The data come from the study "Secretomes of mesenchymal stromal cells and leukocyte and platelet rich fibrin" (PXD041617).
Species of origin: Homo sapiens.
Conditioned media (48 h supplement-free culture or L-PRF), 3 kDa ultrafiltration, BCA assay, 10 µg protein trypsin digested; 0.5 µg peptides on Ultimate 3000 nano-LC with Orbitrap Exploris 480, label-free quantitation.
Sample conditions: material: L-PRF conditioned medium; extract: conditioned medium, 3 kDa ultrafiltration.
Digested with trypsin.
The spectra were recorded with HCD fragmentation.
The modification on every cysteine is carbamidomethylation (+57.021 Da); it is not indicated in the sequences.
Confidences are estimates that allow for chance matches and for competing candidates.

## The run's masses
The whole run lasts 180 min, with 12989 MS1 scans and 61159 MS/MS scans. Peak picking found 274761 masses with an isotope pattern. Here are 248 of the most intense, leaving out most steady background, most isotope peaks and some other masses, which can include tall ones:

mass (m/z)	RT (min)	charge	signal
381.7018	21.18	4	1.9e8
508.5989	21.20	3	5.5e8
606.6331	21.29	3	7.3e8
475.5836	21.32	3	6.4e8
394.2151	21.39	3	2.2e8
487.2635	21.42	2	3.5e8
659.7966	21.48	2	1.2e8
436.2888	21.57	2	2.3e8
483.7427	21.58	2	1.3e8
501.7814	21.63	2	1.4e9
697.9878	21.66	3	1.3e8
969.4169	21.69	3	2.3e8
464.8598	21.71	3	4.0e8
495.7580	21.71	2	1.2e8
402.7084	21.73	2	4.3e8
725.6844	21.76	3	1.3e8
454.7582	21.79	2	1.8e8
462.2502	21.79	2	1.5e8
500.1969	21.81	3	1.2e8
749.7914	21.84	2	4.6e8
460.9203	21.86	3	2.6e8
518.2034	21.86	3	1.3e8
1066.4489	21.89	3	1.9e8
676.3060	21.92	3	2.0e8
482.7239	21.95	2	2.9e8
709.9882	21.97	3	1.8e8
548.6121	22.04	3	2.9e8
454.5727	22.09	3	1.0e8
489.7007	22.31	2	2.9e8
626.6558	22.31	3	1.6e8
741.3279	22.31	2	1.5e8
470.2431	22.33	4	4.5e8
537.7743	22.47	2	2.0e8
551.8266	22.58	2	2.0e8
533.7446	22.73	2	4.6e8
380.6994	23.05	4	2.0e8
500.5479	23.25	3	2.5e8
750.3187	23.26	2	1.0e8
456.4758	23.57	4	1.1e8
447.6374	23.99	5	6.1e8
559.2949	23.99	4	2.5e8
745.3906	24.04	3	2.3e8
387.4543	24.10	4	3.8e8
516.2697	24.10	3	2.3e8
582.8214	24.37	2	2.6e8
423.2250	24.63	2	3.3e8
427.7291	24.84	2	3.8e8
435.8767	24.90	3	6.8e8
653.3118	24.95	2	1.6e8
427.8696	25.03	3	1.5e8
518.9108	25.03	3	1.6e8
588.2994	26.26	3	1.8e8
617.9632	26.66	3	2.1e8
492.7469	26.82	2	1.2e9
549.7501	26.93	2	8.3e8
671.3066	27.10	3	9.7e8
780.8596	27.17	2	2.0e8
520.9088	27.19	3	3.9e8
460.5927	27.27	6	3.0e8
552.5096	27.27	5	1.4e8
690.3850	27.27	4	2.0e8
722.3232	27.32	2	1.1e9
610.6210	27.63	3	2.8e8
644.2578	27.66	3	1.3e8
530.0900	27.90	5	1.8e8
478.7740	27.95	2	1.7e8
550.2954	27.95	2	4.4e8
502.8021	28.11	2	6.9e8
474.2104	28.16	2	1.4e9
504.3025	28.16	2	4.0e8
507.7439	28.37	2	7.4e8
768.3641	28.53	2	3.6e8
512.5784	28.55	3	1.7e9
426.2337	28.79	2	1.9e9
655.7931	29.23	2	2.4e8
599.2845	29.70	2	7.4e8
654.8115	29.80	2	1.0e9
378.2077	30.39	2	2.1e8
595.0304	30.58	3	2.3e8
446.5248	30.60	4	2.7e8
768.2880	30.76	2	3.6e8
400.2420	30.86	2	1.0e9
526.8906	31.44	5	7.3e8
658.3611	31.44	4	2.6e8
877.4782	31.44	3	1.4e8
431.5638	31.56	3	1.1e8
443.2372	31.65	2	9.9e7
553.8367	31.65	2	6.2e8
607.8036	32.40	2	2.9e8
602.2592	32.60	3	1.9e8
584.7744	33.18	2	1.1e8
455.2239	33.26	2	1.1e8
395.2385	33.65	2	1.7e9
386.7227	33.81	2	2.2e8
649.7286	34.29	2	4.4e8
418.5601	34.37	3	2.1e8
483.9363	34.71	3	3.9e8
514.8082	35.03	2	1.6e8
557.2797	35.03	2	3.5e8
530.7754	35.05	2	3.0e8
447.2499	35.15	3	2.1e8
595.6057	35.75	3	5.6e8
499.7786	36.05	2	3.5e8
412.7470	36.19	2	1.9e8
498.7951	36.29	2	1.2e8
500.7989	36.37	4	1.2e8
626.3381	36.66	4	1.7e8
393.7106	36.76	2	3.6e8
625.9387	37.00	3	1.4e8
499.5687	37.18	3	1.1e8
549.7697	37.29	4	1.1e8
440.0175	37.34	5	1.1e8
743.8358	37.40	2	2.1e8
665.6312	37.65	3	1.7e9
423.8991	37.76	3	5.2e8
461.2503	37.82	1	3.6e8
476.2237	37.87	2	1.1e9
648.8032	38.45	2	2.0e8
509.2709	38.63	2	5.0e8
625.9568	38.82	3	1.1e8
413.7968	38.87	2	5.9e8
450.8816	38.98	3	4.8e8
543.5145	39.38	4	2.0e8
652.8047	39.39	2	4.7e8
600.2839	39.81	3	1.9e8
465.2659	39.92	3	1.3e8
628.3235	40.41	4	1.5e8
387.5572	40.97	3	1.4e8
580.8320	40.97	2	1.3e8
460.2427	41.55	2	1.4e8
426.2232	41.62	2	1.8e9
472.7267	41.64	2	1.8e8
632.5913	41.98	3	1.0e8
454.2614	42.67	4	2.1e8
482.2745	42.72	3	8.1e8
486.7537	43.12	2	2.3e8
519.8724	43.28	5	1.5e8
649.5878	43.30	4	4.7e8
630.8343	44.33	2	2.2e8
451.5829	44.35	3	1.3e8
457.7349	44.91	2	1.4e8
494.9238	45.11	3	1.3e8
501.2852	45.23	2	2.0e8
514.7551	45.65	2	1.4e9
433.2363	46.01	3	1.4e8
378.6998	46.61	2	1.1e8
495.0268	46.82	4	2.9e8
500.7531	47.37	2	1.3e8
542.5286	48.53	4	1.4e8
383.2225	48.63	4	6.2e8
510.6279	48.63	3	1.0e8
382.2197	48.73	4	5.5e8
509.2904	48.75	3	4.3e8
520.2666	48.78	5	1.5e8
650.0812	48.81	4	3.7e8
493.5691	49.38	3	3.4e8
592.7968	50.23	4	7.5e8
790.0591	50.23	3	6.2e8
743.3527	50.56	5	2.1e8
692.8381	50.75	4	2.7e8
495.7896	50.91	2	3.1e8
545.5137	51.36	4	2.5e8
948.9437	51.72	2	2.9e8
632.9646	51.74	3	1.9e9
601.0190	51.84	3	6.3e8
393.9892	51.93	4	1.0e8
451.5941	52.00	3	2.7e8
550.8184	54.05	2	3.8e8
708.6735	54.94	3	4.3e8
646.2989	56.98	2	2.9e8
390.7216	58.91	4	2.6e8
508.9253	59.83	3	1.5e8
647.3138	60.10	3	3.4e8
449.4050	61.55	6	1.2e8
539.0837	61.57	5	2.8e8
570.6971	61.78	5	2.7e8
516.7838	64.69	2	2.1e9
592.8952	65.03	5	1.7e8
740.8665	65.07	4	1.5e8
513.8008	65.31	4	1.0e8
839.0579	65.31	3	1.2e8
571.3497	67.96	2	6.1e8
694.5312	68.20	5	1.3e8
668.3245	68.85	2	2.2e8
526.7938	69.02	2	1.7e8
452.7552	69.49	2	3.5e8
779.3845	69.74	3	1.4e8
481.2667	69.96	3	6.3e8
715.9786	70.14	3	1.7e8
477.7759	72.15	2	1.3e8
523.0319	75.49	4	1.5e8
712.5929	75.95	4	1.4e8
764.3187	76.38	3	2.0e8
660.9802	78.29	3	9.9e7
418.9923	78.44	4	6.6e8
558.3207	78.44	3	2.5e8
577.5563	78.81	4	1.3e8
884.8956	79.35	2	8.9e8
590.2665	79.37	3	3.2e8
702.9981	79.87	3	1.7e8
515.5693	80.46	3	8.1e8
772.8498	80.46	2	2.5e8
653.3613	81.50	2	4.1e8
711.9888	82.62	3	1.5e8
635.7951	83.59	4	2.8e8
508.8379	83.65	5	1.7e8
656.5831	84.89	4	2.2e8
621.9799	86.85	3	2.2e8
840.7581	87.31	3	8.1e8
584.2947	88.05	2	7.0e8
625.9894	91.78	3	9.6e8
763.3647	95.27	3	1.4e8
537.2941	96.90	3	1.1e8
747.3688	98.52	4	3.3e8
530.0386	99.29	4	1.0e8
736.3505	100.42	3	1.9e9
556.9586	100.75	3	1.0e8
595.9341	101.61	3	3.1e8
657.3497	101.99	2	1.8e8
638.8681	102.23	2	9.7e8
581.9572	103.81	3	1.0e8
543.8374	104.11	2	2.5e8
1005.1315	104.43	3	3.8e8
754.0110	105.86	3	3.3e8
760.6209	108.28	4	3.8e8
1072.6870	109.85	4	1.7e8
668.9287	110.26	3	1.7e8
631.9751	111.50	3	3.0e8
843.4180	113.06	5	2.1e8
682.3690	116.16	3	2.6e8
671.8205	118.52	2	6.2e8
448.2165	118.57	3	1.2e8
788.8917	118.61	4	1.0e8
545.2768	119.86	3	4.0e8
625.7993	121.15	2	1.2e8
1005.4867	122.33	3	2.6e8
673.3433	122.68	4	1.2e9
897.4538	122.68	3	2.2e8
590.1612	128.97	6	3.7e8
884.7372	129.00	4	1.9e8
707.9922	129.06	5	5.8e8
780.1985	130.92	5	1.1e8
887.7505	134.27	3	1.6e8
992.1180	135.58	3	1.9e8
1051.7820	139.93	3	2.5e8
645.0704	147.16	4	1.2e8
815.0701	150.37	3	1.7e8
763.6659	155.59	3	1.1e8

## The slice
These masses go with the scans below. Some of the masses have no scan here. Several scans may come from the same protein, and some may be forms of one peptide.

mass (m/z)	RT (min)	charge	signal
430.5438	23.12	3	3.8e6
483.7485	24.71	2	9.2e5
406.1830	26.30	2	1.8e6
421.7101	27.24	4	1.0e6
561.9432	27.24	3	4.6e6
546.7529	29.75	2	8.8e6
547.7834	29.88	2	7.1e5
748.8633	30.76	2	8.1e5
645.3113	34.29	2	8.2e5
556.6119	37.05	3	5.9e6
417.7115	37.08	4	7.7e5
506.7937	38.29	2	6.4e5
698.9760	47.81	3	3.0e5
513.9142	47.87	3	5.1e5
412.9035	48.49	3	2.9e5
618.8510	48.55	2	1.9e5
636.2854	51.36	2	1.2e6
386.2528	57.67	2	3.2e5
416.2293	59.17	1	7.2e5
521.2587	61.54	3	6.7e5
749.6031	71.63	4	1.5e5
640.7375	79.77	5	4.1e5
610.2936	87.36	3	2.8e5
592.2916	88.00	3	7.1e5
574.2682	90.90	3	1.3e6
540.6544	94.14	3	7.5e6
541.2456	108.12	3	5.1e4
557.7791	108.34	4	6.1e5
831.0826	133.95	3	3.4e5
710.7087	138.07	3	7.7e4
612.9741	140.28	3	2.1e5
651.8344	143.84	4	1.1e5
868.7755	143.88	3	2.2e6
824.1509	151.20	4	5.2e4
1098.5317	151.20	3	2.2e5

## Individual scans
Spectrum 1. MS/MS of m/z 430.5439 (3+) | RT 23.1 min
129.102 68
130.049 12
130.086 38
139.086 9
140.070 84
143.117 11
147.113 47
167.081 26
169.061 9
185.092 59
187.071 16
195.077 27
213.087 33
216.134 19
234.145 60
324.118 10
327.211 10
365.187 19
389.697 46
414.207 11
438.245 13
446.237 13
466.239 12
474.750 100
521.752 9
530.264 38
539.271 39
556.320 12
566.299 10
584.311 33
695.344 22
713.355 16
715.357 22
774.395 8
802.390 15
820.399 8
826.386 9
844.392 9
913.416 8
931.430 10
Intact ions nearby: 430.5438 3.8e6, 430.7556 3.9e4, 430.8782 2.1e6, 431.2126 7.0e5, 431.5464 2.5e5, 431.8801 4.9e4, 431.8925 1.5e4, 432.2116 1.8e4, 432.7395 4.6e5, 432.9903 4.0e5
Match: (-18.01)-ETEGLRQEMSK (75%)
Marked peaks: y8++ 474.750; y1-H2O+ 129.102; y2+ 234.145; a2+ 185.092; y1+ 147.113; y6++ 389.697; y9++ 539.271; y1-NH3+ 130.086; y9-H2O++ 530.264; b2+ 213.087; b2-H2O+ 195.077; y2-H2O+ 216.134; y3+ 365.187; int(EG) 187.071; y7++ 446.237; y8-NH3++ 466.239; int(RQE) 414.207; int(GLR) 327.211; b3-H2O+ 324.118; int(EG-H2O) 169.061

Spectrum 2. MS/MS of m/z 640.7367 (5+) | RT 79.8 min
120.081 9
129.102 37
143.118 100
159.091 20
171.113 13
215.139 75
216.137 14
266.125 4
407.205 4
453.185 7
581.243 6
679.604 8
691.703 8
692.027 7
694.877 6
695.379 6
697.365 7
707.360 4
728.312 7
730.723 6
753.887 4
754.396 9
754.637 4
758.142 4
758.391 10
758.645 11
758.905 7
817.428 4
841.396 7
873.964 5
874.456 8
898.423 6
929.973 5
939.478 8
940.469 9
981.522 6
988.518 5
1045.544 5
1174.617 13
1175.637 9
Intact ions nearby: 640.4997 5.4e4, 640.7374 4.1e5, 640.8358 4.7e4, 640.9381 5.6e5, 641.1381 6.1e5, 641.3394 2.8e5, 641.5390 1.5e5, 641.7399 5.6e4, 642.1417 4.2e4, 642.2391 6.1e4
Match: GIWEHQFLVQNTTEKPFRINETTSKPV (90%)
Marked peaks: a2+ 143.118; y2+ 215.139; immonium W 159.091; b2+ 171.113; immonium F 120.081; int(WEH) 453.185; y18+++ 697.365; y12++ iso1 695.379; int(WEHQ) 581.243; y17++ 981.522; y12++ 694.877; b7+ 898.423; y9+ 988.518; y18++ 1045.544; y15++ 873.964; int(HQ) 266.125

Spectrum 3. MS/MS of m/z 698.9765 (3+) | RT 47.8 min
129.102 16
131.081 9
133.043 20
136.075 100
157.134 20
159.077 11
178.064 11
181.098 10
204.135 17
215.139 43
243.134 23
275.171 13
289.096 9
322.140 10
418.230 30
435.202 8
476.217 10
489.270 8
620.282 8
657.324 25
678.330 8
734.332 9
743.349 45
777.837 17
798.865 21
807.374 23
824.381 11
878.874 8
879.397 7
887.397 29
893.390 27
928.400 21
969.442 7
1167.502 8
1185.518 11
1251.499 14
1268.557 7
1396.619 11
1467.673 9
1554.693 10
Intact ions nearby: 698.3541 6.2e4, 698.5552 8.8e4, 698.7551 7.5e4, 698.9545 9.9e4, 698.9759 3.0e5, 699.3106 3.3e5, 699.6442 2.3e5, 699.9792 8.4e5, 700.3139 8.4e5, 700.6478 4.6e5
Match: TGYCQGDGYRIGFGQCAGK (99%)
Marked peaks: immonium Y 136.075; y14++ 743.349; y16++ 887.397; y12++ 657.324; y15++ 807.374; y15-NH3++ 798.865; immonium C(cam) 133.043; y2+ 204.135; y1-H2O+ 129.102; y3+ 275.171; y8+ 824.381; b2+ 159.077; b3+ 322.140; int(CQ) 289.096; y14-H2O+ 1467.673; a2+ 131.081; y6+ 620.282; y16-NH3++ 878.874; y4+ 435.202

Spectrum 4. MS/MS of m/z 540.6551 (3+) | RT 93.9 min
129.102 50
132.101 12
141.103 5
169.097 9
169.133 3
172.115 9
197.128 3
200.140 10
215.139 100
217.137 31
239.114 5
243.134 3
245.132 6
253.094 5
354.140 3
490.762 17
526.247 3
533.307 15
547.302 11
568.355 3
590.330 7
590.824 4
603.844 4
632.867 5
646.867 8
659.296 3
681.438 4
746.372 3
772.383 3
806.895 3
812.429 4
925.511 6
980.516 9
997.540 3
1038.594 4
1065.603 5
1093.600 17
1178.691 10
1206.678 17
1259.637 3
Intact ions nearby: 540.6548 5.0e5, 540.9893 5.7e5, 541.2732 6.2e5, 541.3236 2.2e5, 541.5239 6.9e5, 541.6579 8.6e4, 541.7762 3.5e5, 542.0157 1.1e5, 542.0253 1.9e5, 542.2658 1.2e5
Match: AKPALEDLRQGLLPV (80%)
Marked peaks: y2+ 215.139; b2+ 200.140; b12++ 646.867; b11++ 590.330; y2-H2O+ 197.128; int(PALED) 526.247

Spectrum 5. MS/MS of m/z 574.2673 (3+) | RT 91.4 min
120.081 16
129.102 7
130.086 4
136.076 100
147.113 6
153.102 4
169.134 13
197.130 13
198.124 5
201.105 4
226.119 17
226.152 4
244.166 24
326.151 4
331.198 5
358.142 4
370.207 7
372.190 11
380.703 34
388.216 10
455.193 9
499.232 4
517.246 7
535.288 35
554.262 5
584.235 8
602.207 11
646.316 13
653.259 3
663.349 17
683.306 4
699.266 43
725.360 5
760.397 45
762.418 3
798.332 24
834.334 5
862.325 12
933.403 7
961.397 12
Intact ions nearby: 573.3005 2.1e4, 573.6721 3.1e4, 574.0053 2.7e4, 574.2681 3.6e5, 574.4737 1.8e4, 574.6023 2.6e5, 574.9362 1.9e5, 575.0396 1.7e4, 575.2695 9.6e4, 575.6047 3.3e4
Match: VPPMEEDYPQFGSPK (99%)
Marked peaks: immonium Y 136.076; y7+ 760.397; int(PPMEED) 699.266; y5+ 535.288; y7++ 380.703; b7+ 798.332; y2+ 244.166; y6+ 663.349; int(PQ) 226.119; immonium F 120.081; y6-NH3+ 646.316; b2+ 197.130; a2+ 169.134; b8+ 961.397; y7-NH3++ 372.190; y4+ 388.216; int(PPME) 455.193; int(PPMEE) 584.235; a8+ 933.403; y1-H2O+ 129.102; y4-H2O+ 370.207; y1+ 147.113; int(PQ-CO) 198.124; y3+ 331.198; b5+ 554.262; y1-NH3+ 130.086; int(PME) 358.142; b6+ 683.306; int(PPM) 326.151

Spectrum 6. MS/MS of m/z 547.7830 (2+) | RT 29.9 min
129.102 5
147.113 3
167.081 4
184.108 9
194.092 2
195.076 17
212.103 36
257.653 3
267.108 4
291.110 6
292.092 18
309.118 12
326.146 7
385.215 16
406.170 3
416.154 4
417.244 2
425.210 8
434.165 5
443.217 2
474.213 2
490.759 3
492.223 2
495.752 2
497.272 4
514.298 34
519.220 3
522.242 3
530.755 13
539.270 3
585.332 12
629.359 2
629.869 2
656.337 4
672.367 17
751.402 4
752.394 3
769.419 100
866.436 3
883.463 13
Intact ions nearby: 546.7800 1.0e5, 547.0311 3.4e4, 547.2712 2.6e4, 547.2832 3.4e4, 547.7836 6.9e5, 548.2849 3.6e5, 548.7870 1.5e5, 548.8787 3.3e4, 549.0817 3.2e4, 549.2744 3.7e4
Match: NPNPSAPREL (99%)
Marked peaks: y7+ 769.419; b2+ 212.103; y4+ 514.298; y6+ 672.367; b2-NH3+ 195.076; y7++ 385.215; y8+ 883.463; y5+ 585.332; b3-NH3+ 309.118; a2+ 184.108; b3+ 326.146; y7-H2O+ 751.402; y4-NH3+ 497.272; precursor-NH3++ 539.270; y8-NH3+ 866.436; y7-NH3+ 752.394; b4-NH3+ 406.170; y9++ 490.759; b2-H2O+ 194.092; y3+ 417.244; b5-H2O+ 492.223

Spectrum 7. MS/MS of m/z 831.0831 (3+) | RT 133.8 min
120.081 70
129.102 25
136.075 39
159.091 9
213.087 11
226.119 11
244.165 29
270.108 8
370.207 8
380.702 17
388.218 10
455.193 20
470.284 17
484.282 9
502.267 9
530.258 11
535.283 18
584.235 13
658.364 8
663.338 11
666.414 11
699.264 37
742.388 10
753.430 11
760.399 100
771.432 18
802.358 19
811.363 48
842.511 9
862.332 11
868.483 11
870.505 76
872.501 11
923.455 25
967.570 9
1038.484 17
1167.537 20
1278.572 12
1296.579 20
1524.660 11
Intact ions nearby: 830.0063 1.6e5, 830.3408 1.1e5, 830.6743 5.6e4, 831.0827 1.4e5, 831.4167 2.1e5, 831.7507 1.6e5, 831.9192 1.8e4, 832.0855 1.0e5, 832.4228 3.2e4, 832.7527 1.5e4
Against scan 5, this peptide measures about 770.45 Da heavier. The peaks in common include that scan's y2+, y4+, y5+, y6+, y7+ and y7++. Moved by the same mass: that scan's b2+ to 967.570 (b9+ here).
Match: FGPDLKLVPPMEEDYPQFGSPK (99%)
Marked peaks: y7+ 760.399; b8+ 870.505; immonium F 120.081; y14++ 811.363; immonium Y 136.075; int(PPMEED) 699.264; y2+ 244.165; y1-H2O+ 129.102; y8+ 923.455; y10+ 1167.537; y11+ 1296.579; int(PPME) 455.193; y14-H2O++ 802.358; y5+ 535.283; b7+ 771.432; y9+ 1038.484; y7++ 380.702; int(PPMEE) 584.235; y11-H2O+ 1278.572; int(PDLKLV) 666.414; int(PQ) 226.119; b7-H2O+ 753.430; b5+ 530.258; y13+ 1524.660; int(PD) 213.087; y6+ 663.338; y4+ 388.218; y7-H2O+ 742.388; b9++ 484.282; a5+ 502.267; a8+ 842.511; b9+ 967.570; int(GPD) 270.108; b6+ 658.364; y4-H2O+ 370.207

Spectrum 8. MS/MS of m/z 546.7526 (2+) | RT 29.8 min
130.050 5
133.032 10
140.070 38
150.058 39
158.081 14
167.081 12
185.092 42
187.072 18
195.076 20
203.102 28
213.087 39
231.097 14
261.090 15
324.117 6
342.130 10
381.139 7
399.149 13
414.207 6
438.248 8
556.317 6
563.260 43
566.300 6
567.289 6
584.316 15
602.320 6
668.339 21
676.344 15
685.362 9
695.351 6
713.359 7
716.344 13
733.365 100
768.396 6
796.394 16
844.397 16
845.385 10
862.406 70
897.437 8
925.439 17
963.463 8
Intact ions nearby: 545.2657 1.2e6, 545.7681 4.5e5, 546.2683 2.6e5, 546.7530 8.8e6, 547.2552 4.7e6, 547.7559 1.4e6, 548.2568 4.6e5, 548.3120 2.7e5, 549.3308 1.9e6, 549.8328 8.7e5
Match: ETEGLRQEM (99%)
Marked peaks: y6+ 733.365; y7+ 862.406; y4+ 563.260; b2-H2O+ 213.087; y1+ 150.058; a2+ 203.102; b6-H2O+ 668.339; int(EG) 187.072; b8-H2O+ 925.439; y7-H2O+ 844.397; b7-H2O+ 796.394; y5+ 676.344; y2-H2O+ 261.090; b2+ 231.097; b4-H2O+ 399.149; y6-NH3+ 716.344; y7-NH3+ 845.385; b3-H2O+ 342.130; y8+ 963.463; int(RQE) 414.207

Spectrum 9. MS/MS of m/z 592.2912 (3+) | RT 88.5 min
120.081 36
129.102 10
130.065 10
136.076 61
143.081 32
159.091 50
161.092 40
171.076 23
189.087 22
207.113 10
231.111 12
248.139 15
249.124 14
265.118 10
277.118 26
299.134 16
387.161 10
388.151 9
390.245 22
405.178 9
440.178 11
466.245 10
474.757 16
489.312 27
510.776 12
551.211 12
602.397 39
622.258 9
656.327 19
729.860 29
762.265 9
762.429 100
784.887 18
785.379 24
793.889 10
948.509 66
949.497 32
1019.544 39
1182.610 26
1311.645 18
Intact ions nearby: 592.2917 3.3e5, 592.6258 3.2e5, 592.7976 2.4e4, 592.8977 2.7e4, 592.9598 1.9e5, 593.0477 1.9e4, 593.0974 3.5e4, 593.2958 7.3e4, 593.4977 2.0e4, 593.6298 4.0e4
Match: STQFEYAWCLVRSK (99%)
Marked peaks: y6+ 762.429; y7+ 948.509; immonium Y 136.076; immonium W 159.091; a2+ 161.092; y5+ 602.397; y8+ 1019.544; immonium F 120.081; y11++ 729.860; y4+ 489.312; y9+ 1182.610; int(FE) 277.118; y12-NH3++ 785.379; b2-H2O+ 171.076; b2+ 189.087; y3+ 390.245; y10++ 656.327; y10+ 1311.645; y12-H2O++ 784.887; y7++ 474.757; b3-H2O+ 299.134; int(FE-CO) 249.124; int(FEY) 440.178; y1-H2O+ 129.102; y7-NH3++ 466.245; y12++ 793.889; int(QFE) 405.178

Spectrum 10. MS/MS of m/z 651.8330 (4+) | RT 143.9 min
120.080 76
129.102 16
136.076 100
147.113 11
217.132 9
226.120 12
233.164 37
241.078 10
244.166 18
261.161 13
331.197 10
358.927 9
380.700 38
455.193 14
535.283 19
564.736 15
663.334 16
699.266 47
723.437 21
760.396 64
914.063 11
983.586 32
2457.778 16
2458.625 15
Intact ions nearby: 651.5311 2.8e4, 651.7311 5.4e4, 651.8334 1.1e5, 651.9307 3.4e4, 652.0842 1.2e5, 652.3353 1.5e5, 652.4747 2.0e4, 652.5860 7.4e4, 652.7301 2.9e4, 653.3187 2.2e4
Relative to scan 7, this peptide measures about 113.08 Da heavier. The peaks in common include scan 7's y2+, y5+, y6+, y7+ and y7++. Shifted by that mass: scan 7's b8+ to 983.586 (b9+ here).
Match: LFGPDLKLVPPMEEDYPQFGSPK (90%)
Marked peaks: immonium Y 136.076; immonium F 120.080; y7+ 760.396; int(PPMEED) 699.266; y7++ 380.700; a2+ 233.164; b9+ 983.586; y5+ 535.283; y2+ 244.166; y6+ 663.334; y1-H2O+ 129.102; int(PPME) 455.193; b2+ 261.161; int(PQ) 226.120; y1+ 147.113; y3+ 331.197

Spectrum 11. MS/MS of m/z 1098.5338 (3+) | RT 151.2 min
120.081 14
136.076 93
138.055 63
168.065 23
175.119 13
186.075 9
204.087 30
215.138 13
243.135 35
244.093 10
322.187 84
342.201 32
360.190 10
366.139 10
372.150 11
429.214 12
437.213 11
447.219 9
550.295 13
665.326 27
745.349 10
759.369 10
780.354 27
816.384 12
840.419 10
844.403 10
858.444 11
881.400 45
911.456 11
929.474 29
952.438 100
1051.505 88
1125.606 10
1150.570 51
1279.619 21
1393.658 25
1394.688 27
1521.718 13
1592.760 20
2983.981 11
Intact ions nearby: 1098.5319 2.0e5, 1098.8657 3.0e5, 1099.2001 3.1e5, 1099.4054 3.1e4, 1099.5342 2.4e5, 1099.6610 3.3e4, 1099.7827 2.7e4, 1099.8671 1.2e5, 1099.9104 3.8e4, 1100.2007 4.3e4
Match: LEVLGCSVAPVYSYYAQNEVVATDDLDFR (99%)
Marked peaks: y8+ 952.438; immonium Y 136.076; y9+ 1051.505; y2+ 322.187; y10+ 1150.570; y7+ 881.400; b2+ 243.135; b3+ 342.201; b9+ 929.474; y5+ 665.326; y6+ 780.354; y12+ 1393.658; y11+ 1279.619; y14+ 1592.760; immonium F 120.081; y4+ 550.295; a2+ 215.138; y13+ 1521.718; y1+ 175.119; y3+ 437.213; int(QNE) 372.150; b8+ 858.444; b9-H2O+ 911.456; int(PVY) 360.190; b11+ 1125.606; b7+ 759.369; int(NE) 244.093; b8-H2O+ 840.419

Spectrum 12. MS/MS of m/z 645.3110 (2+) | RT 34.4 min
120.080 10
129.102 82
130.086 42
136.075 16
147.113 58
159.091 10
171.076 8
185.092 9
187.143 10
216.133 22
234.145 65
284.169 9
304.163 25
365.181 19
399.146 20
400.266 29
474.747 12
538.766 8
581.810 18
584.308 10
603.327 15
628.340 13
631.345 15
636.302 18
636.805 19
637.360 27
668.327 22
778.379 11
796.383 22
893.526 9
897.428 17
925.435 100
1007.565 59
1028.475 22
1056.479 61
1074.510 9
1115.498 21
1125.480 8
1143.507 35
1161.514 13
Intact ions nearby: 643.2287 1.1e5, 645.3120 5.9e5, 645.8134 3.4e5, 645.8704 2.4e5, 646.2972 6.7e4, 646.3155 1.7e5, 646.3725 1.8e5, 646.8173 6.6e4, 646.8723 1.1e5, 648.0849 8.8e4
Match: (-18.01)-ETEGLRQEMSK (70%)
Marked peaks: b8+ 925.435; y1-H2O+ 129.102; y2+ 234.145; b9+ 1056.479; y1+ 147.113; y1-NH3+ 130.086; b10+ 1143.507; y2-H2O+ 216.133; b6+ 668.327; b7+ 796.383; a9+ 1028.475; b4+ 399.146; y3+ 365.181; precursor-NH3++ 636.805; precursor-H2O++ 636.302; y8++ 474.747; y6+ 778.379; a2+ 185.092; b10-H2O+ 1125.480

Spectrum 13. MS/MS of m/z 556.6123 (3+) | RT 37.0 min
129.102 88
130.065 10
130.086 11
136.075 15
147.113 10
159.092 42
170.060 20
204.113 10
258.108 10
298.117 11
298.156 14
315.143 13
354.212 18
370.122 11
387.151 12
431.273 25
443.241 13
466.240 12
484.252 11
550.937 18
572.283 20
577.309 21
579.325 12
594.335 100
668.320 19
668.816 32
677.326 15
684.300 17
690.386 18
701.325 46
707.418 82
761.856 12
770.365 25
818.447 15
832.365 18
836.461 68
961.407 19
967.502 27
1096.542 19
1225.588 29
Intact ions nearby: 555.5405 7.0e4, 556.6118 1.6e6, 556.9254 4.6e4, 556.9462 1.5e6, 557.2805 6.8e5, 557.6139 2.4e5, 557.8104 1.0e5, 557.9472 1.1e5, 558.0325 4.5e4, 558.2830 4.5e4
Match: KWQEEMELYRQK (99%)
Marked peaks: y4+ 594.335; y1-H2O+ 129.102; y5+ 707.418; y6+ 836.461; b5+ 701.325; immonium W 159.092; y10-NH3++ 668.816; y9+ 1225.588; y7+ 967.502; y11++ 770.365; y3+ 431.273; y4-NH3+ 577.309; b4+ 572.283; y10-H2O++ 668.320; y8+ 1096.542; b7+ 961.407; b6+ 832.365; y5-NH3+ 690.386; precursor-NH3+++ 550.937; y5++ 354.212; b5-NH3+ 684.300; y6-H2O+ 818.447; y10++ 677.326; immonium Y 136.075; b2-NH3+ 298.156; b3+ 443.241; int(WQ) 315.143; y11-NH3++ 761.856; int(QEE) 387.151; y1-NH3+ 130.086; y7++ 484.252; int(QE) 258.108; y1+ 147.113

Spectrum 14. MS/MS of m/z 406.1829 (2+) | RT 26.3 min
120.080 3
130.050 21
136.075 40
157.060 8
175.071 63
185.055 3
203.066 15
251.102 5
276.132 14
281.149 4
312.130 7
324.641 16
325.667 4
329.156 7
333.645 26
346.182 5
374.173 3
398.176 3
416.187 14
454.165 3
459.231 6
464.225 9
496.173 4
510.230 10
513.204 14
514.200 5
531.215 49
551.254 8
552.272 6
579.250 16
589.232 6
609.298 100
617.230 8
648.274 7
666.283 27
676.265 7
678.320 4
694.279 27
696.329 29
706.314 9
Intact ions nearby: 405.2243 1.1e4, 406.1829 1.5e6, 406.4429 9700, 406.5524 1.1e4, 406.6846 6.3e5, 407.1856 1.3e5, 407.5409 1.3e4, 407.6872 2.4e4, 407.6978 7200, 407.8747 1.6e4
Match: DSGRDYV (99%)
Marked peaks: y5+ 609.298; a2+ 175.071; b5+ 531.215; immonium Y 136.075; y6+ 696.329; b6+ 694.279; a6+ 666.283; b2+ 203.066; b5-H2O+ 513.204; b4+ 416.187; int(GRD) 329.156; b6-H2O+ 676.265; y4+ 552.272; y6-H2O+ 678.320; y2+ 281.149; b2-H2O+ 185.055; b4-H2O+ 398.176

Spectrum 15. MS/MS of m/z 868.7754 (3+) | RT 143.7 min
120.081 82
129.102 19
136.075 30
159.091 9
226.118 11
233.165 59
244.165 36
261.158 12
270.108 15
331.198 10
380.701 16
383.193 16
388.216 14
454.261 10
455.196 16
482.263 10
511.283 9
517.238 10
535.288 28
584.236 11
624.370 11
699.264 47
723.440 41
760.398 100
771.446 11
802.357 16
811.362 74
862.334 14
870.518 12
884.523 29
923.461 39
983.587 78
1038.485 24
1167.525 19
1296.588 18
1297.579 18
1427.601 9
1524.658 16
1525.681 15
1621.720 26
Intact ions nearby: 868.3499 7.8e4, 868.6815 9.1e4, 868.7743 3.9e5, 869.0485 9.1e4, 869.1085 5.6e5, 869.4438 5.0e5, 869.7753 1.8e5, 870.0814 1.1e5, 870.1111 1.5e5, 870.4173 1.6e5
Same neutral mass as scan 10, at another charge and at about the same time. Shared peaks include scan 10's b2+, b9+, y2+, y3+, y5+, y7+ and y7++.
Match: LFGPDLKLVPPMEEDYPQFGSPK (99%)
Marked peaks: y7+ 760.398; immonium F 120.081; b9+ 983.587; y14++ 811.362; a2+ 233.165; int(PPMEED) 699.264; y8+ 923.461; y2+ 244.165; immonium Y 136.075; b8+ 884.523; y5+ 535.288; y14+ 1621.720; y9+ 1038.485; y1-H2O+ 129.102; y10+ 1167.525; y11+ 1296.588; int(PPME) 455.196; y7++ 380.701; y13+ 1524.658; y14-H2O++ 802.357; int(GPDL) 383.193; int(GPD) 270.108; y4+ 388.216; b2+ 261.158; int(PQ) 226.118; int(PPMEE) 584.236; b7+ 771.446; int(PQFGS) 517.238; y3+ 331.198; y12+ 1427.601

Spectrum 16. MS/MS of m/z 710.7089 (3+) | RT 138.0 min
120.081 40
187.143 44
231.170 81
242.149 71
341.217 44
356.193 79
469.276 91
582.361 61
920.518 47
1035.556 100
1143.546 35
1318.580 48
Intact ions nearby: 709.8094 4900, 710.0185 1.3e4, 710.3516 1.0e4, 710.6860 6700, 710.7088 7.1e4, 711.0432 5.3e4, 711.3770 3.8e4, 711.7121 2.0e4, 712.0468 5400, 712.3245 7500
Match: IQNLLPDDSVDSTTRMILV (90%)
Marked peaks: y9+ 1035.556; b4+ 469.276; y2+ 231.170; b3+ 356.193; b2+ 242.149; b5+ 582.361; y8+ 920.518; int(NLL) 341.217

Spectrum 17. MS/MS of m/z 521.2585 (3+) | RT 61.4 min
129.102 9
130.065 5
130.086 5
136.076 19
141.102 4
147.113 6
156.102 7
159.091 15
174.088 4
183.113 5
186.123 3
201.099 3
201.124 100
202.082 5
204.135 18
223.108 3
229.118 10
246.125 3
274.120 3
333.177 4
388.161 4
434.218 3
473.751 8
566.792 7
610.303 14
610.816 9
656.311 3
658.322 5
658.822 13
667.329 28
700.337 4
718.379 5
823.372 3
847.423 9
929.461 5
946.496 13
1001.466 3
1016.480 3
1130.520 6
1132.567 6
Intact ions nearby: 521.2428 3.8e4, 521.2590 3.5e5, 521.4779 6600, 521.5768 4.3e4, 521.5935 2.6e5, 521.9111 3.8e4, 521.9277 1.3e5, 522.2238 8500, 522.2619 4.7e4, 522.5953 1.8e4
Match: DINSWVERQTEGK (99%)
Marked peaks: a2+ 201.124; y11++ 667.329; y2+ 204.135; immonium W 159.091; y10++ 610.303; y8+ 946.496; y11-NH3++ 658.822; b2+ 229.118; y7+ 847.423; y1-H2O+ 129.102; y8++ 473.751; y9++ 566.792; y9+ 1132.567; y1+ 147.113; y1-NH3+ 130.086; int(NS) 202.082; y6+ 718.379; y11-H2O++ 658.322; y8-NH3+ 929.461; int(NS-CO) 174.088; y3+ 333.177; int(NSW) 388.161; int(SW-CO) 246.125; int(SW) 274.120; y4+ 434.218; y2-H2O+ 186.123

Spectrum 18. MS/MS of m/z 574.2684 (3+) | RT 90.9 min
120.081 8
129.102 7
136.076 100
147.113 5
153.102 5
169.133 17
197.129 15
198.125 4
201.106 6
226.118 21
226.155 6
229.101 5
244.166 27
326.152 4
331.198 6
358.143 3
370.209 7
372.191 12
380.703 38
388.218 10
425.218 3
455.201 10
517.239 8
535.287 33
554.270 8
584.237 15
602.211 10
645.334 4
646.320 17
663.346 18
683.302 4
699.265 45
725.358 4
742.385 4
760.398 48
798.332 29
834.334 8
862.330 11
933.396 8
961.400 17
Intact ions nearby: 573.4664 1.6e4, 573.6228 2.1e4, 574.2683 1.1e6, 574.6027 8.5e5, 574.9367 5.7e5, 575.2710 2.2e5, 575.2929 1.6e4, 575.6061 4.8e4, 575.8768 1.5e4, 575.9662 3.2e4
Same precursor as scan 5. The peaks in common include that scan's y1+, y2+, y3+, y4+, y5+, y6+, y7+ and y7++.
Match: VPPMEEDYPQFGSPK (99%)
Marked peaks: immonium Y 136.076; y7+ 760.398; int(PPMEED) 699.265; y7++ 380.703; y5+ 535.287; b7+ 798.332; y2+ 244.166; int(PQ) 226.118; y6+ 663.346; y6-NH3+ 646.320; b8+ 961.400; a2+ 169.133; int(PPMEE) 584.237; b2+ 197.129; y7-NH3++ 372.191; int(PMEED) 602.211; y4+ 388.218; immonium F 120.081; int(PQFGS) 517.239; b5+ 554.270; a8+ 933.396; y4-H2O+ 370.209; y1-H2O+ 129.102; y3+ 331.198; int(PM-CO) 201.106; y2-H2O+ 226.155; int(PM) 229.101; y1+ 147.113; y6-H2O+ 645.334; y7-H2O+ 742.385; b6+ 683.302; int(PPM) 326.152; int(PQ-CO) 198.125; int(PME) 358.143; b4+ 425.218

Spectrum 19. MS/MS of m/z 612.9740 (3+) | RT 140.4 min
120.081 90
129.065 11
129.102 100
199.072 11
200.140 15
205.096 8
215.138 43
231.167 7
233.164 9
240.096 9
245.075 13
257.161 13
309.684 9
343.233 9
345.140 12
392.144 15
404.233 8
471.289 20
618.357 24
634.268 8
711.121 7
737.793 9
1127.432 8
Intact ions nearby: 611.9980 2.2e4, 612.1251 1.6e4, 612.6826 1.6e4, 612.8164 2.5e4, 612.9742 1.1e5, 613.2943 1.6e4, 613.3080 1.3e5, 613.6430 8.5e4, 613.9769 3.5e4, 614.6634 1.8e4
Match: EDFLEQSEQLFGAKPV (90%)
Marked peaks: immonium F 120.081; y2+ 215.138; y6+ 618.357; y5+ 471.289; int(AK) 200.140; b3+ 392.144; int(GAK) 257.161; b2+ 245.075; int(EQS) 345.140; int(GA) 129.065; y3+ 343.233; y6++ 309.684; int(FG) 205.096; b5+ 634.268

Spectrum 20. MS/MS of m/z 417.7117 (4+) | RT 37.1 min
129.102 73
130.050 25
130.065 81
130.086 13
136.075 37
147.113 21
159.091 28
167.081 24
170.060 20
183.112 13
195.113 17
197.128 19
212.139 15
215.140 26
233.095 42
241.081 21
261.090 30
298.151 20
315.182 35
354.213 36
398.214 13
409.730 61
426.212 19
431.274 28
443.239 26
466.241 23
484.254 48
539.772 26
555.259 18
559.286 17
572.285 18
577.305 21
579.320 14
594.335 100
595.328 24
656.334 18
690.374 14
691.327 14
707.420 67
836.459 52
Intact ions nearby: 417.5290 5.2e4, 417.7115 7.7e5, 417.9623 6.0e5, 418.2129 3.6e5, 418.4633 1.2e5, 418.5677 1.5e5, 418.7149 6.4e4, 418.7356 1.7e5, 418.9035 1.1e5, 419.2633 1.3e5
The same neutral mass as scan 13, at another charge and at about the same time. The peaks in common include that scan's b4+, y1+, y3+, y4+, y5+, y5++, y6+ and y7++.
Match: KWQEEMELYRQK (99%)
Marked peaks: y4+ 594.335; y1-H2O+ 129.102; y5+ 707.420; y6-H2O++ 409.730; y6+ 836.459; y7++ 484.254; int(EM-CO) 233.095; immonium Y 136.075; y5++ 354.213; b2+ 315.182; int(EM) 261.090; immonium W 159.091; y3+ 431.274; y8-H2O++ 539.772; b3+ 443.239; y4-NH3+ 577.305; y1+ 147.113; b2-NH3+ 298.151; b3-NH3+ 426.212; b4+ 572.285; b4-NH3+ 555.259; y1-NH3+ 130.086

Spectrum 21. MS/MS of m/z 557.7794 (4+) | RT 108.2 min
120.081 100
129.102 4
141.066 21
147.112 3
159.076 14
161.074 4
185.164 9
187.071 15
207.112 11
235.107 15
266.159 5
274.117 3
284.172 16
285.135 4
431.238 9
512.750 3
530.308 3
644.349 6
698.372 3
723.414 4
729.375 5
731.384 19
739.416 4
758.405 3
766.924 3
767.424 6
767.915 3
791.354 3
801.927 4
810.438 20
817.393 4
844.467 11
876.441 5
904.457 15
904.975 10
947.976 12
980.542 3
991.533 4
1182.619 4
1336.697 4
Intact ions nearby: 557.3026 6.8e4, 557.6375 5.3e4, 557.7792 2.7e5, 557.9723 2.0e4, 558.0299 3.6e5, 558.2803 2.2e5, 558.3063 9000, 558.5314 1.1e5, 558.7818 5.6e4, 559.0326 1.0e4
Match: ADFSGMSSARNLFLSNVFHK (99%)
Marked peaks: immonium F 120.081; y14++ 810.438; y6+ 731.384; y2+ 284.172; int(FS) 235.107; b2+ 187.071; y16++ 904.457; a2+ 159.076; y17++ 947.976; y7+ 844.467; int(FS-CO) 207.112; y3+ 431.238; y5+ 644.349; y2-H2O+ 266.159; y8+ 991.533; int(FH) 285.135; y14-NH3++ 801.927; y12++ 723.414; y1-H2O+ 129.102; y13-NH3++ 758.405; y13++ 766.924; y1+ 147.112; y4+ 530.308

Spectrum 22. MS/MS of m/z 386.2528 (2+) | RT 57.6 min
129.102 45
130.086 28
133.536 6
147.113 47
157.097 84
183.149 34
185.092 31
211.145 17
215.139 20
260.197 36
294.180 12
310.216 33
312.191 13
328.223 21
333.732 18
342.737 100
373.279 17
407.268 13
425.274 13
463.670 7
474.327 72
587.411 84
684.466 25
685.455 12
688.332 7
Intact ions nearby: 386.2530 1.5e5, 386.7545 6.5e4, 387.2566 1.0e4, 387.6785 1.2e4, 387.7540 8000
Match: SPLTLLK (99%)
Marked peaks: y6++ 342.737; y5+ 587.411; a2+ 157.097; y4+ 474.327; y1+ 147.113; y1-H2O+ 129.102; y2+ 260.197; int(PL-CO) 183.149; b2+ 185.092; y1-NH3+ 130.086; y6+ 684.466; int(LTL) 328.223; int(LT) 215.139; y6-H2O++ 333.732; y3+ 373.279; int(PL) 211.145; int(PLT) 312.191; int(PLTL) 425.274; int(PLT-H2O) 294.180

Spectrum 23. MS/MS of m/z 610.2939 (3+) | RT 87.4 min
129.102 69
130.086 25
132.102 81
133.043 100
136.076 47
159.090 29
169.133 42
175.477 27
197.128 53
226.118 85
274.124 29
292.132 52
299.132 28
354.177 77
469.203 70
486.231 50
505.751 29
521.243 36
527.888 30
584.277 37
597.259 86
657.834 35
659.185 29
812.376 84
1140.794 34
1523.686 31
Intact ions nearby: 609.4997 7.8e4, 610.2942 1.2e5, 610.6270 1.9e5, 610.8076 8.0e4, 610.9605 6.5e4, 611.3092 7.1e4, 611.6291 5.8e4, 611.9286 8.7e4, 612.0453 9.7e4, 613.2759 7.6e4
Match: not identified

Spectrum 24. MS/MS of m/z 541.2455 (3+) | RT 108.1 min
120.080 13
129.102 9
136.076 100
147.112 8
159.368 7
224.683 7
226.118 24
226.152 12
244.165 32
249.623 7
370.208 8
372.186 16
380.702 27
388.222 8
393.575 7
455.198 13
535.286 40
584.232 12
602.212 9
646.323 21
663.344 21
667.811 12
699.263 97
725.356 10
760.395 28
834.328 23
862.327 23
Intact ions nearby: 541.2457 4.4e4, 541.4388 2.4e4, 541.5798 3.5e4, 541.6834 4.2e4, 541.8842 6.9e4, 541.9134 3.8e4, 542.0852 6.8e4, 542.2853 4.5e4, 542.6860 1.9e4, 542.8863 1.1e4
Against scan 5, the neutral mass is about 99.07 Da lighter. Shared peaks include that scan's y1+, y2+, y4+, y5+, y6+, y7+ and y7++. Moved by the same mass: that scan's b5+ to 455.198 (b4+ here), b6+ to 584.232 (b5+ here), b7+ to 699.263 (b6+ here), b8+ to 862.327 (b7+ here).
Match: PPMEEDYPQFGSPK (99%)
Marked peaks: immonium Y 136.076; b6+ 699.263; y5+ 535.286; y2+ 244.165; y7+ 760.395; y7++ 380.702; int(PQ) 226.118; b7+ 862.327; a7+ 834.328; y6+ 663.344; y6-NH3+ 646.323; y7-NH3++ 372.186; b4+ 455.198; immonium F 120.080; b5+ 584.232; y2-H2O+ 226.152; y1-H2O+ 129.102; int(PMEED) 602.212; y4-H2O+ 370.208; y4+ 388.222; y1+ 147.112

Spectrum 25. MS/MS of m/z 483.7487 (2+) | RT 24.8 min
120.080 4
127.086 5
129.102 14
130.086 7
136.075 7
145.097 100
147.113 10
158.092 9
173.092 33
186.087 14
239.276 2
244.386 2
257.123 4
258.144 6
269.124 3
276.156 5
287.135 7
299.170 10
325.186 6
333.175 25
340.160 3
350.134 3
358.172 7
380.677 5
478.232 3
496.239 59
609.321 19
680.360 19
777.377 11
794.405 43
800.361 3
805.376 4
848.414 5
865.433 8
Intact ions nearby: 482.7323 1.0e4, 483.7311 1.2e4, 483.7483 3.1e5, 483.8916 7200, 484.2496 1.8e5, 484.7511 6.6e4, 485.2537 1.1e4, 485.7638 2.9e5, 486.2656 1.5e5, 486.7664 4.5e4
Match: TANAIYGEK (99%)
Marked peaks: a2+ 145.097; y4+ 496.239; y7+ 794.405; b2+ 173.092; y3+ 333.175; y6+ 680.360; y5+ 609.321; int(AN) 186.087; y1-H2O+ 129.102; y7-NH3+ 777.377; int(NAI) 299.170; y1+ 147.113; int(AN-CO) 158.092; y8+ 865.433; b3+ 287.135; y1-NH3+ 130.086; immonium Y 136.075; b4+ 358.172; y2-H2O+ 258.144; y2+ 276.156; y8-NH3+ 848.414; int(ANA) 257.123; b3-H2O+ 269.124; b4-H2O+ 340.160; int(YGE) 350.134; y4-H2O+ 478.232

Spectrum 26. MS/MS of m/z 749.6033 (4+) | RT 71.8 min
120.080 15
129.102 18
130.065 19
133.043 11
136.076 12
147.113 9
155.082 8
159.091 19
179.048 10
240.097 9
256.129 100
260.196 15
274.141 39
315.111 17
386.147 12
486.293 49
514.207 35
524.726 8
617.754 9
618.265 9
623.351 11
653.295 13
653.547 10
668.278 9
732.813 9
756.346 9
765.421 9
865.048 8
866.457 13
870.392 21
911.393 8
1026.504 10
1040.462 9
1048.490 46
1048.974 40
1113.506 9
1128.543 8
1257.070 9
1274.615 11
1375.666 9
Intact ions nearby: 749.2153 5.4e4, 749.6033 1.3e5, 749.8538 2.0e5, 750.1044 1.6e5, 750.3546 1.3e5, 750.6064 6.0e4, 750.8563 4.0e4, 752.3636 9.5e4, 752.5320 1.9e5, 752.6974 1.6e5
Match: SSVLPGCAQPWNHGETFTCTAAHPELK (90%)
Marked peaks: b3-H2O+ 256.129; y4+ 486.293; y18++ 1048.490; b3+ 274.141; int(PGCAQ) 514.207; y23+++ 870.392; immonium W 159.091; y1-H2O+ 129.102; int(PGC) 315.111; immonium F 120.080; y2+ 260.196; y8+ 866.457; int(PGCA) 386.147; immonium C(cam) 133.043; y11+ 1274.615; y5+ 623.351; y9+ 1026.504; y7+ 765.421; y1+ 147.113; y12+ 1375.666; int(PG) 155.082

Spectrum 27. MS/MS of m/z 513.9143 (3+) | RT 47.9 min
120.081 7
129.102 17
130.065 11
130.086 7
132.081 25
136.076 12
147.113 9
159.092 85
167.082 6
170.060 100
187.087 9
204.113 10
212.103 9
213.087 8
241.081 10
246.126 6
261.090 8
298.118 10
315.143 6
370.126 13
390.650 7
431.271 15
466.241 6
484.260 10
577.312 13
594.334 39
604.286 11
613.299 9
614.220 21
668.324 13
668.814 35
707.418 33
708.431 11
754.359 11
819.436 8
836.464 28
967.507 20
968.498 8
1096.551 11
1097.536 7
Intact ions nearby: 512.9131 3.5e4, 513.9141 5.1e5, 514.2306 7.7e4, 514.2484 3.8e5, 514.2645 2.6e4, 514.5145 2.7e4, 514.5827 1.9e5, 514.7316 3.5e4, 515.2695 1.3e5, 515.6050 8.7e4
Compared with scan 13, this peptide measures about 128.09 Da lighter. Recurring here: that scan's y1+, y3+, y4+, y5+, y6+, y7+, y7++ and y8+. Shifted by that mass: scan 13's b3+ to 315.143 (b2+ here).
Match: WQEEMELYRQK (99%)
Marked peaks: immonium W 159.092; y4+ 594.334; y10-NH3++ 668.814; y5+ 707.418; y6+ 836.464; y7+ 967.507; y1-H2O+ 129.102; y3+ 431.271; y4-NH3+ 577.312; y10-H2O++ 668.324; immonium Y 136.076; y8+ 1096.551; y9-H2O++ 604.286; y7++ 484.260; b2-NH3+ 298.118; y9++ 613.299; y1+ 147.113; y6-NH3+ 819.436; int(EM) 261.090; y1-NH3+ 130.086; b2+ 315.143

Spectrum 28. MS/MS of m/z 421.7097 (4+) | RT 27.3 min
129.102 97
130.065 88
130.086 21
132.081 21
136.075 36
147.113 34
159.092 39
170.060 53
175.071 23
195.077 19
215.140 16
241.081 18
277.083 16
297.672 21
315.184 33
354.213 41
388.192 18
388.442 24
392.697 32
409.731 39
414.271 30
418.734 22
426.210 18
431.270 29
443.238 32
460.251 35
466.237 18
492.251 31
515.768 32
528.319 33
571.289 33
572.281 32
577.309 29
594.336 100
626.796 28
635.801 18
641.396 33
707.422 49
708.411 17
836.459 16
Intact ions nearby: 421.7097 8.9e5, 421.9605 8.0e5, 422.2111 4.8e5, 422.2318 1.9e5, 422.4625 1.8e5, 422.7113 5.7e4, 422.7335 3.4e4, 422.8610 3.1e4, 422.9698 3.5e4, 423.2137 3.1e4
Against scan 20, this peptide measures about 15.99 Da heavier. The peaks in common include that scan's b3+, b4+, y1+, y3+, y4+, y5+, y5++ and y6+. Shifted by that mass, divided by the ion's charge: that scan's y7++ to 492.251.
Match: KWQEEM(+15.99)ELYRQK (99%)
Marked peaks: y4+ 594.336; y1-H2O+ 129.102; y5+ 707.422; y5++ 354.213; immonium W 159.092; y6-H2O++ 409.731; immonium Y 136.075; y7-CH4SO++ 460.251; y1+ 147.113; b2+ 315.184; b4+ 572.281; b3+ 443.238; y7++ 492.251; y4-NH3+ 577.309; y3+ 431.270; y6++ 418.734; y4++ 297.672; y1-NH3+ 130.086; b3-NH3+ 426.210; y6+ 836.459; int(EM(+15.99)) 277.083

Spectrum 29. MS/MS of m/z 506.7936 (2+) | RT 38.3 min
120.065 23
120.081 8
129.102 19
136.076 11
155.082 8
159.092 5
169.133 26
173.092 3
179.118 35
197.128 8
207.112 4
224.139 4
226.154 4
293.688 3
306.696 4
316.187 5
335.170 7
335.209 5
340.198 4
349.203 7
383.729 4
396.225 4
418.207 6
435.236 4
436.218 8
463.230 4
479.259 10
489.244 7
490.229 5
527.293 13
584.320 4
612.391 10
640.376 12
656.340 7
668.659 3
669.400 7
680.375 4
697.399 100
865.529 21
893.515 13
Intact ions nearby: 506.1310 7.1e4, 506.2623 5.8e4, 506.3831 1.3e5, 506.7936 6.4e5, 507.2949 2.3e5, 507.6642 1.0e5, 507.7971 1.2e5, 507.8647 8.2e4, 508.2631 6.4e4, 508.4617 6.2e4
Match: LREQLGPVT (95%)
Marked peaks: b6+ 697.399; int(PV-CO) 169.133; y1+ 120.065; a8+ 865.529; b4+ 527.293; b8+ 893.515; b5+ 640.376; int(GP) 155.082; int(PV) 197.128; a6+ 669.400; b6++ 349.203; y3+ 316.187; int(QLGP) 396.225; b6-NH3+ 680.375; b6-H2O++ 340.198

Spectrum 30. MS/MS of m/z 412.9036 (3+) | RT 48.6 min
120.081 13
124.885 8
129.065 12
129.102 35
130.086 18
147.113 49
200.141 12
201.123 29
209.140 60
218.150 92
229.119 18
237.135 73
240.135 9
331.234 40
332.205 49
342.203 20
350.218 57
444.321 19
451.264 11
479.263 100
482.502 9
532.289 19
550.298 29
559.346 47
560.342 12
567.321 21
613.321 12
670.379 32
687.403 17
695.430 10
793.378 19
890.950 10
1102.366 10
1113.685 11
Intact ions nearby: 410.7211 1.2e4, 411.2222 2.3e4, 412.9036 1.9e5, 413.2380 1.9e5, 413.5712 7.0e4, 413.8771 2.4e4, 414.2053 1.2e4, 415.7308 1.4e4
Match: HVLEAQDLIAK (99%)
Marked peaks: b4+ 479.263; y2+ 218.150; b2+ 237.135; a2+ 209.140; b3+ 350.218; b3-H2O+ 332.205; y1+ 147.113; y5+ 559.346; y3+ 331.234; y1-H2O+ 129.102; y6-NH3+ 670.379; y2-NH3+ 201.123; b5+ 550.298; int(VLE) 342.203; b5-H2O+ 532.289; y4+ 444.321; b7+ 793.378; y1-NH3+ 130.086; int(DL) 229.119; y6+ 687.403; y2-H2O+ 200.141; a4+ 451.264; b4++ 240.135

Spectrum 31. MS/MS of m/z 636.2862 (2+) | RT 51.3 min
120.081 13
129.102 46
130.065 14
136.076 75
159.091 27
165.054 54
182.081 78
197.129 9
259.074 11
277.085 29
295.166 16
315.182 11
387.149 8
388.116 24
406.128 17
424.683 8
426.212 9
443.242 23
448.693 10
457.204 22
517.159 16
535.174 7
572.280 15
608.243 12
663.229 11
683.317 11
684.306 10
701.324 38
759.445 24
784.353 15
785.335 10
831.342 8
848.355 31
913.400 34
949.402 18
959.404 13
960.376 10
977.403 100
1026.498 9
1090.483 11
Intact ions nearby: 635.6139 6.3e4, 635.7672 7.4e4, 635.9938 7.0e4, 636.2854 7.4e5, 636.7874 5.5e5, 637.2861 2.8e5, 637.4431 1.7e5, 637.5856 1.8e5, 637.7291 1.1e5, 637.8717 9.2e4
Compared with scan 28, the neutral mass is about 412.25 Da lighter. Recurring here: that scan's b2+, b3+ and b4+. Shifted by that mass: that scan's y4+ to 182.081 (y1+ here), y5+ to 295.166 (y2+ here).
Match: KWQEEM(+15.99)ELY (99%)
Marked peaks: b7+ 977.403; y1+ 182.081; immonium Y 136.076; b5+ 701.324; b7-CH4SO+ 913.400; b6+ 848.355; int(EM(+15.99)) 277.085; immonium W 159.091; int(EEM(+15.99)-H2O) 388.116; b3+ 443.242; a7+ 949.402; int(EEM(+15.99)) 406.128; y2+ 295.166; b4+ 572.280; b7-H2O+ 959.404; b8+ 1090.483; b2+ 315.182; int(EM(+15.99)-H2O) 259.074; b5-H2O+ 683.317; b5-NH3+ 684.306; b7-NH3+ 960.376; b3-NH3+ 426.212; int(QEE) 387.149; b6-NH3+ 831.342; b6++ 424.683; int(EEM(+15.99)E) 535.174

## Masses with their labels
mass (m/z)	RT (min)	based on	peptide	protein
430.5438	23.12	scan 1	(-18.01)-ETEGLRQEMSK (uncertain)	APOA1, if the peptide is right
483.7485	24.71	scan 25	TANAIYGEK	SERPINB10
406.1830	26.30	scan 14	DSGRDYV	APOA1
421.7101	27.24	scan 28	KWQEEM(+15.99)ELYRQK	APOA1
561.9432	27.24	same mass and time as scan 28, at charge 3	KWQEEM(+15.99)ELYRQK	APOA1
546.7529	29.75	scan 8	ETEGLRQEM	APOA1
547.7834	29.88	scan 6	NPNPSAPREL	SERPINF2
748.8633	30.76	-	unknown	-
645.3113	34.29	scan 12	(-18.01)-ETEGLRQEMSK (uncertain)	APOA1, if the peptide is right
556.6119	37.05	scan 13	KWQEEMELYRQK	APOA1
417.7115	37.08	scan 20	KWQEEMELYRQK	APOA1
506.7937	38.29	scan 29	LREQLGPVT	APOA1
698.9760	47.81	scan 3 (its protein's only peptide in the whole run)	TGYCQGDGYRIGFGQCAGK	FAH (rests on one peptide)
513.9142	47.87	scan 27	WQEEMELYRQK	APOA1
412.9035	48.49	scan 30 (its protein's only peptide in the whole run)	HVLEAQDLIAK	ESYT1 (rests on one peptide)
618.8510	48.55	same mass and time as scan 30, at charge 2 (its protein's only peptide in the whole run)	HVLEAQDLIAK	ESYT1 (rests on one peptide)
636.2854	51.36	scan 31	KWQEEM(+15.99)ELY	APOA1
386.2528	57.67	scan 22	SPLTLLK	SERPINF2
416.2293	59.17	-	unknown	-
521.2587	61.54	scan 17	DINSWVERQTEGK	SERPINB10
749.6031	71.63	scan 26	SSVLPGCAQPWNHGETFTCTAAHPELK	Immunoglobulin alpha-2 heavy chain (P0DOX2) (or a close relative)
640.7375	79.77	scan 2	GIWEHQFLVQNTTEKPFRINETTSKPV	SERPINB10
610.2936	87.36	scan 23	unknown	-
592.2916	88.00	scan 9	STQFEYAWCLVRSK	FIS1
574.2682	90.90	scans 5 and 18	VPPMEEDYPQFGSPK	SERPINF2
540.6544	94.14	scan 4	AKPALEDLRQGLLPV (uncertain)	APOA1, if the peptide is right
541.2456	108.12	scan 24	PPMEEDYPQFGSPK	SERPINF2
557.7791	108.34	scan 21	ADFSGMSSARNLFLSNVFHK	SERPINB10
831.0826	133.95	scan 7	FGPDLKLVPPMEEDYPQFGSPK	SERPINF2
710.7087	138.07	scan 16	IQNLLPDDSVDSTTRMILV	SERPINB10
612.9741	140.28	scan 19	EDFLEQSEQLFGAKPV	SERPINF2
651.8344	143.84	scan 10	LFGPDLKLVPPMEEDYPQFGSPK	SERPINF2
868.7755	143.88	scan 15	LFGPDLKLVPPMEEDYPQFGSPK	SERPINF2
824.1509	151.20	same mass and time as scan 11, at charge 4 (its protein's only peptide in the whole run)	LEVLGCSVAPVYSYYAQNEVVATDDLDFR	AEBP1 (rests on one peptide)
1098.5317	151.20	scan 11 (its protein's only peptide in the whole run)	LEVLGCSVAPVYSYYAQNEVVATDDLDFR	AEBP1 (rests on one peptide)

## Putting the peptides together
- Scans 2, 16, 17, 21 and 25: 5 peptides of Serpin B10 (SERPINB10, P48595). These scans cover residues 110-118, 153-184, 191-217 and 320-339 of its 397 residues.
- Scans 5, 6, 7, 10, 15, 18, 19, 22 and 24: 7 peptides of Alpha-2-antiplasmin (SERPINF2, P08697). These scans cover residues 45-51, 176-191, 435-444 and 469-491 of its 491 residues.
- Scans 8, 13, 14, 20, 27, 28, 29 and 31: 6 peptides of Apolipoprotein A-I (APOA1, P02647). These scans cover residues 48-54, 84-92, 102-110 and 131-142 of its 267 residues. Scans 1, 4 and 12 may belong here too.